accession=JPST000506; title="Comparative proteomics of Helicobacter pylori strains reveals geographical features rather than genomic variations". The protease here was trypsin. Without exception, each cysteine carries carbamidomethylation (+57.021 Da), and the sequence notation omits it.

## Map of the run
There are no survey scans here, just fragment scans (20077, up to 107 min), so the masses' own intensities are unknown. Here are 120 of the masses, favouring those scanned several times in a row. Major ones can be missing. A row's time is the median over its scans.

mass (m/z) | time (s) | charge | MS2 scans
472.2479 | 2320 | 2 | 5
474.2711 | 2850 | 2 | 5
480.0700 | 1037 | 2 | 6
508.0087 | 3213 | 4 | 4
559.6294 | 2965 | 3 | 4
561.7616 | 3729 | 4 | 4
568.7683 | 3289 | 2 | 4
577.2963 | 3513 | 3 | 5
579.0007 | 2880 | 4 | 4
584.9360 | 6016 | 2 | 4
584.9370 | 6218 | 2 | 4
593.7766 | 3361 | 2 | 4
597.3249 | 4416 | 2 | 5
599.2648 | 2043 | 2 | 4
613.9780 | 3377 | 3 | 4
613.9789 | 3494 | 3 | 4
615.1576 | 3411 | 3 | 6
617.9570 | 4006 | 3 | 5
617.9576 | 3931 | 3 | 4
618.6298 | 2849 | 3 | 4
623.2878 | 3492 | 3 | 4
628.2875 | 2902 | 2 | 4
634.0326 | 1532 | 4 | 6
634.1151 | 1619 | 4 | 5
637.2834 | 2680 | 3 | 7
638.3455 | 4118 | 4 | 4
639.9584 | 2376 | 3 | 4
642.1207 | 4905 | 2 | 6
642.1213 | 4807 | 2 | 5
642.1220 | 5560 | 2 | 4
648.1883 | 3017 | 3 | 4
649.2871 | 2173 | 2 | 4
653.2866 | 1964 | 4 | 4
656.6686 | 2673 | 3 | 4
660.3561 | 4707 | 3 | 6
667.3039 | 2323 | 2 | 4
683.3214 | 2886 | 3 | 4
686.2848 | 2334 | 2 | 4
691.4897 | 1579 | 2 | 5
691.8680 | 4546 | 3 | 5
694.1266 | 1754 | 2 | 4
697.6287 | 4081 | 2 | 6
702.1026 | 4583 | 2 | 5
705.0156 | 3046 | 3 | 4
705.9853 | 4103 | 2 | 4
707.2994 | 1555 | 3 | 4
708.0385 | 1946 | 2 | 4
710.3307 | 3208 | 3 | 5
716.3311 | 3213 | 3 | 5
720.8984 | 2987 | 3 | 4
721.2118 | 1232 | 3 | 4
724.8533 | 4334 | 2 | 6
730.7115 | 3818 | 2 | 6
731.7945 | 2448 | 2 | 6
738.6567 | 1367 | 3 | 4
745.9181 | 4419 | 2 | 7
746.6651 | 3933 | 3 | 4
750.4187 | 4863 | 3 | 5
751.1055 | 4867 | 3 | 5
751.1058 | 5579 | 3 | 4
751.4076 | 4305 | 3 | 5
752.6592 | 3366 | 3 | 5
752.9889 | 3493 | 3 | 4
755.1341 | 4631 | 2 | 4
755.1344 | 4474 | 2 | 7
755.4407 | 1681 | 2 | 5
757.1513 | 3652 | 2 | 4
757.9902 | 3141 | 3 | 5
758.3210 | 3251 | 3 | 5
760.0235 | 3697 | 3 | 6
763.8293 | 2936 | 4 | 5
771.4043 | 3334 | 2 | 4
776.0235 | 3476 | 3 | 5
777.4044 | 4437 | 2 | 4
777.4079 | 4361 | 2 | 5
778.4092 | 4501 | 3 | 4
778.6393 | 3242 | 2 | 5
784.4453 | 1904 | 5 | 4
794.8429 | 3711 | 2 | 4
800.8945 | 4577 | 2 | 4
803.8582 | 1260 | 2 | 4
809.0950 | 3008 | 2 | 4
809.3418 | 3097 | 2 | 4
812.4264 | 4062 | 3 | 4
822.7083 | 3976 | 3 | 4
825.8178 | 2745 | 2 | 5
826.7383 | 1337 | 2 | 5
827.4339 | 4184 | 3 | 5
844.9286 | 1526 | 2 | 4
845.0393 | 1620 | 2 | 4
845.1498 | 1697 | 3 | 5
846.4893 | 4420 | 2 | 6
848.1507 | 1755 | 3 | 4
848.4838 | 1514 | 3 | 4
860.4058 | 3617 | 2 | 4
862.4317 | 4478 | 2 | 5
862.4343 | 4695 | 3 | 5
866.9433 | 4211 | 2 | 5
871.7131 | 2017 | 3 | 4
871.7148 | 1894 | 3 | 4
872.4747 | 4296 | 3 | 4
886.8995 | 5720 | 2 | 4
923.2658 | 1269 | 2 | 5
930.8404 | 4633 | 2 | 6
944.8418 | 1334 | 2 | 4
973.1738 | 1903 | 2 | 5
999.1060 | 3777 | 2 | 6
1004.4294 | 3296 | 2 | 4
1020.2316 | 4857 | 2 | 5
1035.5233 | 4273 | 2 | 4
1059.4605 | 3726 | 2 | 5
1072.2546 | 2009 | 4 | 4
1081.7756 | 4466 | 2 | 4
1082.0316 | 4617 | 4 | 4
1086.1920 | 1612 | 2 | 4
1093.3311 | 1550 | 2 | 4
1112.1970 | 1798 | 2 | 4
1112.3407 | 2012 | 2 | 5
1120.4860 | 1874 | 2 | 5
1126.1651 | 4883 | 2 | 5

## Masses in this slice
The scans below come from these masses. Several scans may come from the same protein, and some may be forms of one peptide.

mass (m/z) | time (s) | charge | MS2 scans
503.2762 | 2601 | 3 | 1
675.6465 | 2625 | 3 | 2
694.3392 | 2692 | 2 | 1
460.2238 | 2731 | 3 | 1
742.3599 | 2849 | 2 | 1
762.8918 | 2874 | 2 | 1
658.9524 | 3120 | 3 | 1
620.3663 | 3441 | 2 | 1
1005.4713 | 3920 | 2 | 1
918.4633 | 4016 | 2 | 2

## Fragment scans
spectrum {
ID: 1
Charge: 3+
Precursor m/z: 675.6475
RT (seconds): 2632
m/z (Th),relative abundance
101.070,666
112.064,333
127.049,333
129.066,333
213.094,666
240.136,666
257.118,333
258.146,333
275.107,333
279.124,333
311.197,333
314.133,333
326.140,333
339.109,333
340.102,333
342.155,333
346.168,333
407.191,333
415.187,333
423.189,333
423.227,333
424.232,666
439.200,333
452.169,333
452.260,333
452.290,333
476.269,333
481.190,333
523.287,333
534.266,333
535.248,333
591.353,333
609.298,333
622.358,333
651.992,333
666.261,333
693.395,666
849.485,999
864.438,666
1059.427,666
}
Matched peaks: 423.227 -> y(3), 609.298 -> y(5), 864.438 -> y(8), 415.187 -> b(4), 476.269 -> y(4)-H2O, 258.146 -> a(3)
Top candidate: IDGETNTDDLSPASDAFTR
Assignment confidence: about even, 60%
Also possible: nothing close

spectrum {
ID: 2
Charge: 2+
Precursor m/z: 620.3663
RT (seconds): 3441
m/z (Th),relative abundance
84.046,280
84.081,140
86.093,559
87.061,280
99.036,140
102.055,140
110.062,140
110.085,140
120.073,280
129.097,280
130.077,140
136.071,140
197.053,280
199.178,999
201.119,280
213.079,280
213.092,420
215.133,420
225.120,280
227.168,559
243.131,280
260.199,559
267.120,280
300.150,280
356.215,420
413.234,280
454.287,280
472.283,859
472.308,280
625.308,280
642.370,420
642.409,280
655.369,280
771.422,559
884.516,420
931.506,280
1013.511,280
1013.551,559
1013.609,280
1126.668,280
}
Matched peaks: 260.199 -> y(2), 472.283 -> y(4), 642.370 -> y(6), 771.422 -> y(7), 884.516 -> y(8), 1013.551 -> y(9), 356.215 -> b(3), 655.369 -> b(6), 199.178 -> a(2), 84.081 -> imm K-NH3, 86.093 -> imm L/I, 102.055 -> imm E
Top candidate: ILEIEGLPDIK
Assignment confidence: almost certain, 99%
Also possible: nothing close

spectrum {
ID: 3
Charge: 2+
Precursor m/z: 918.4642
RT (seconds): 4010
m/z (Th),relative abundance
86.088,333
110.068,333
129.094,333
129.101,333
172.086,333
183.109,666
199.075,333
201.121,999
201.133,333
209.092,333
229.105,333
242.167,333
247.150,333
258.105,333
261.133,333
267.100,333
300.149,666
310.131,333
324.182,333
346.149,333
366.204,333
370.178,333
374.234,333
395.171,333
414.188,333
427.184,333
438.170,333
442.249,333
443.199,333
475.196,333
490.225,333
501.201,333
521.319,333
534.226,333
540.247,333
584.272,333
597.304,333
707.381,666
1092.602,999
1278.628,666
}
Matched peaks: 374.234 -> y(3), 521.319 -> y(4), 707.381 -> y(5), 1278.628 -> y(10), 129.101 -> y(1)-H2O, 201.121 -> a(2)
Top candidate: EVLESWANAEWFLNK
Assignment confidence: highly likely, 90%
Also possible: nothing close

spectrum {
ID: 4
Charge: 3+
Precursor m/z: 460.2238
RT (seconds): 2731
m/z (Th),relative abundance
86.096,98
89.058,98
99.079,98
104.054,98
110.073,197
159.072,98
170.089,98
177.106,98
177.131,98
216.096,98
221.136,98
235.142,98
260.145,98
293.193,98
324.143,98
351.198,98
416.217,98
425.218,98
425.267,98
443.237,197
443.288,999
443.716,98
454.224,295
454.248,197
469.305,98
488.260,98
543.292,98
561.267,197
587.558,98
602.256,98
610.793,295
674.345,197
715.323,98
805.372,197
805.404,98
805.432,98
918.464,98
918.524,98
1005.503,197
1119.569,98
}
Matched peaks: 351.198 -> y(3), 488.260 -> y(4), 674.345 -> y(5), 805.372 -> y(6), 918.464 -> y(7), 1005.503 -> y(8), 610.793 -> y(10)²⁺, 454.224 -> prec-H2O³⁺, 602.256 -> internal MWHF, 86.096 -> imm L/I, 104.054 -> imm M, 110.073 -> imm H
Top candidate: SATNSIMWHFGK
Assignment confidence: almost certain, 99%
Also possible: nothing close

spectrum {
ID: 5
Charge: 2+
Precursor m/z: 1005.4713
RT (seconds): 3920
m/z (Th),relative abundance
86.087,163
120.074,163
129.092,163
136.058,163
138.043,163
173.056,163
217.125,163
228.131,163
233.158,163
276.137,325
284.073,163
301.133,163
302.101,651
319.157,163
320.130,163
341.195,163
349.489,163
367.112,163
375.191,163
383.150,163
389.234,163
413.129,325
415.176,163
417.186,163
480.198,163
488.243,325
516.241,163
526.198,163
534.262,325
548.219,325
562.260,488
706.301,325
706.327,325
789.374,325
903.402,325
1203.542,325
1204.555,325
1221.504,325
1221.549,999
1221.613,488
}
Matched peaks: 319.157 -> y(3), 706.301 -> y(7), 1221.549 -> y(12), 173.056 -> b(2), 302.101 -> b(3), 415.176 -> b(4), 562.260 -> b(5), 789.374 -> b(7), 480.198 -> y(10)-H2O²⁺, 1203.542 -> y(12)-H2O, 1204.555 -> y(12)-H2O+i
Top candidate: N[Deamidated]GELFQVPFGDVSANDDGK
Assignment confidence: more likely than not, 65%
Also possible: nothing close

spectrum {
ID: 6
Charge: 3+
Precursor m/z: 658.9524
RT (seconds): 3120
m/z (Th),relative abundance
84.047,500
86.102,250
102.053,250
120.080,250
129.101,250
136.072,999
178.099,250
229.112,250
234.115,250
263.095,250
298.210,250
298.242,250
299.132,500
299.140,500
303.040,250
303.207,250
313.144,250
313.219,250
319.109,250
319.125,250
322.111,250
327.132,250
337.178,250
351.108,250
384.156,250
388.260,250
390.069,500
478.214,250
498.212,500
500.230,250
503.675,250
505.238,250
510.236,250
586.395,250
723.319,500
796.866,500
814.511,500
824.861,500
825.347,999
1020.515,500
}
Matched peaks: 510.236 -> y(9)²⁺, 824.861 -> y(14)²⁺, 327.132 -> b(2), 384.156 -> b(3), 299.140 -> a(2), 120.080 -> imm F
Top candidate: YYGFFDYGHTNFSNSR
Assignment confidence: about even, 60%
Also possible: nothing close

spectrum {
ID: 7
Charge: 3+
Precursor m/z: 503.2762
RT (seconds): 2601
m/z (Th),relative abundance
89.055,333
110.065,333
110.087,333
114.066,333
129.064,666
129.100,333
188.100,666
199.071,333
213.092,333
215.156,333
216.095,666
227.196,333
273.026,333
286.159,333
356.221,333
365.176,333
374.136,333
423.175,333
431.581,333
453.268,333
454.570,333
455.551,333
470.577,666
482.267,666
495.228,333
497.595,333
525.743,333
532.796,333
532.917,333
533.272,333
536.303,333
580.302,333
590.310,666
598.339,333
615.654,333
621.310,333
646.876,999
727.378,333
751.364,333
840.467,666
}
Matched peaks: 590.310 -> y(5), 727.378 -> y(6), 840.467 -> y(7), 598.339 -> y(10)²⁺, 646.876 -> y(11)²⁺, 431.581 -> y(11)³⁺, 216.095 -> b(2), 532.796 -> y(9)-H2O²⁺, 533.272 -> y(9)-NH3²⁺, 199.071 -> b(2)-NH3, 188.100 -> a(2), 497.595 -> prec-NH3³⁺, 356.221 -> internal IEI
Top candidate: NTPIEILHSQVEK
Assignment confidence: highly likely, 90%
Also possible: nothing close

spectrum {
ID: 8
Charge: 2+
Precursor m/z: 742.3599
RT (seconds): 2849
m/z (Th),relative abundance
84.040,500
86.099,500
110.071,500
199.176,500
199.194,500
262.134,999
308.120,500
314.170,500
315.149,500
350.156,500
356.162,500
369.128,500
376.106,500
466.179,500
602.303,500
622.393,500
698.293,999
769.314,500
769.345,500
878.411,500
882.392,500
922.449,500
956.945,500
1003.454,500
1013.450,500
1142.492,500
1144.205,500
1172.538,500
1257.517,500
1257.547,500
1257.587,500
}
Matched peaks: 262.134 -> y(2), 698.293 -> y(6), 1013.450 -> y(9), 1142.492 -> y(10), 1257.517 -> y(11), 199.176 -> a(2), 308.120 -> internal SGY
Top candidate: LIDEMIASGYEDK
Assignment confidence: highly likely, 90%
Also possible: nothing close

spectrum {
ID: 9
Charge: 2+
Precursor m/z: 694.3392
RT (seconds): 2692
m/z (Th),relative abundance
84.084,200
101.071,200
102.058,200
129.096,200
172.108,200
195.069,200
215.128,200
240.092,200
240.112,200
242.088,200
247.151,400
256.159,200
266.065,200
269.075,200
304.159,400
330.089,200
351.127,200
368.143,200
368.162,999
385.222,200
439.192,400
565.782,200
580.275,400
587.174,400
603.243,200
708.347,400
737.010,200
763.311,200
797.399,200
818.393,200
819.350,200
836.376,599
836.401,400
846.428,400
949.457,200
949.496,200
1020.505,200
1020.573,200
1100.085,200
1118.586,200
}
Matched peaks: 304.159 -> y(2), 580.275 -> y(4), 836.401 -> y(6), 949.457 -> y(7), 1020.505 -> y(8), 368.162 -> b(3), 439.192 -> b(4), 818.393 -> y(6)-H2O, 819.350 -> y(6)-NH3, 565.782 -> y(9)-H2O²⁺, 351.127 -> b(3)-NH3, 101.071 -> imm Q
Top candidate: [Gln->pyro-Glu]-QQQALQQEFER
Assignment confidence: almost certain, 99%
Also possible: nothing close

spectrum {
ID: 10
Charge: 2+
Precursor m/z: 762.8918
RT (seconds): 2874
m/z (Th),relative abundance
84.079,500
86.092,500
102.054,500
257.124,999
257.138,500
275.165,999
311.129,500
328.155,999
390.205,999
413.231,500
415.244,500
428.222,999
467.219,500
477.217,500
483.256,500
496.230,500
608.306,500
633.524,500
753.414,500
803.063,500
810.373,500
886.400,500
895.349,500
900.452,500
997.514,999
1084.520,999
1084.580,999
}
Matched peaks: 390.205 -> y(3), 900.452 -> y(7), 997.514 -> y(8), 1084.520 -> y(9), 257.124 -> b(3), 328.155 -> b(4), 311.129 -> b(4)-NH3, 608.306 -> b(7)-NH3
Top candidate: AANAISPFYLSDQK
Assignment confidence: highly likely, 90%
Also possible: nothing close

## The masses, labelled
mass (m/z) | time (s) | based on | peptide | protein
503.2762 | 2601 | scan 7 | NTPIEILHSQVEK | nusG
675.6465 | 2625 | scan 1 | IDGETNTDDLSPASDAFTR (uncertain) | acnB, if the peptide is right
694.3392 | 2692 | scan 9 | [Gln->pyro-Glu]-QQQALQQEFER | Uncharacterized protein (A0A7K1P1W6)
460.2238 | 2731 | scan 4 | SATNSIMWHFGK | acnB
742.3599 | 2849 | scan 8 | LIDEMIASGYEDK | acnB
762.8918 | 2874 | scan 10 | AANAISPFYLSDQK | Outer membrane protein (A0A2A6XGF9)
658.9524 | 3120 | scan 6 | YYGFFDYGHTNFSNSR (uncertain) | Outer membrane protein (A0A2A6XGF9), if the peptide is right
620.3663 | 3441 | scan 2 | ILEIEGLPDIK | acnB
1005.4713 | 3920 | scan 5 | N[Deamidated]GELFQVPFGDVSANDDGK (uncertain) | Outer membrane protein (A0A2A6XGF9), if the peptide is right
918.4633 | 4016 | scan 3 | EVLESWANAEWFLNK | acnB

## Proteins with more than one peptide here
- Scans 2, 3, 4 and 8: 4 peptides of Aconitate hydratase B (acnB, P56418). These scans cover residues 148-162, 241-252, 569-579 and 617-629 of its 852 residues. Scan 1 may belong here too.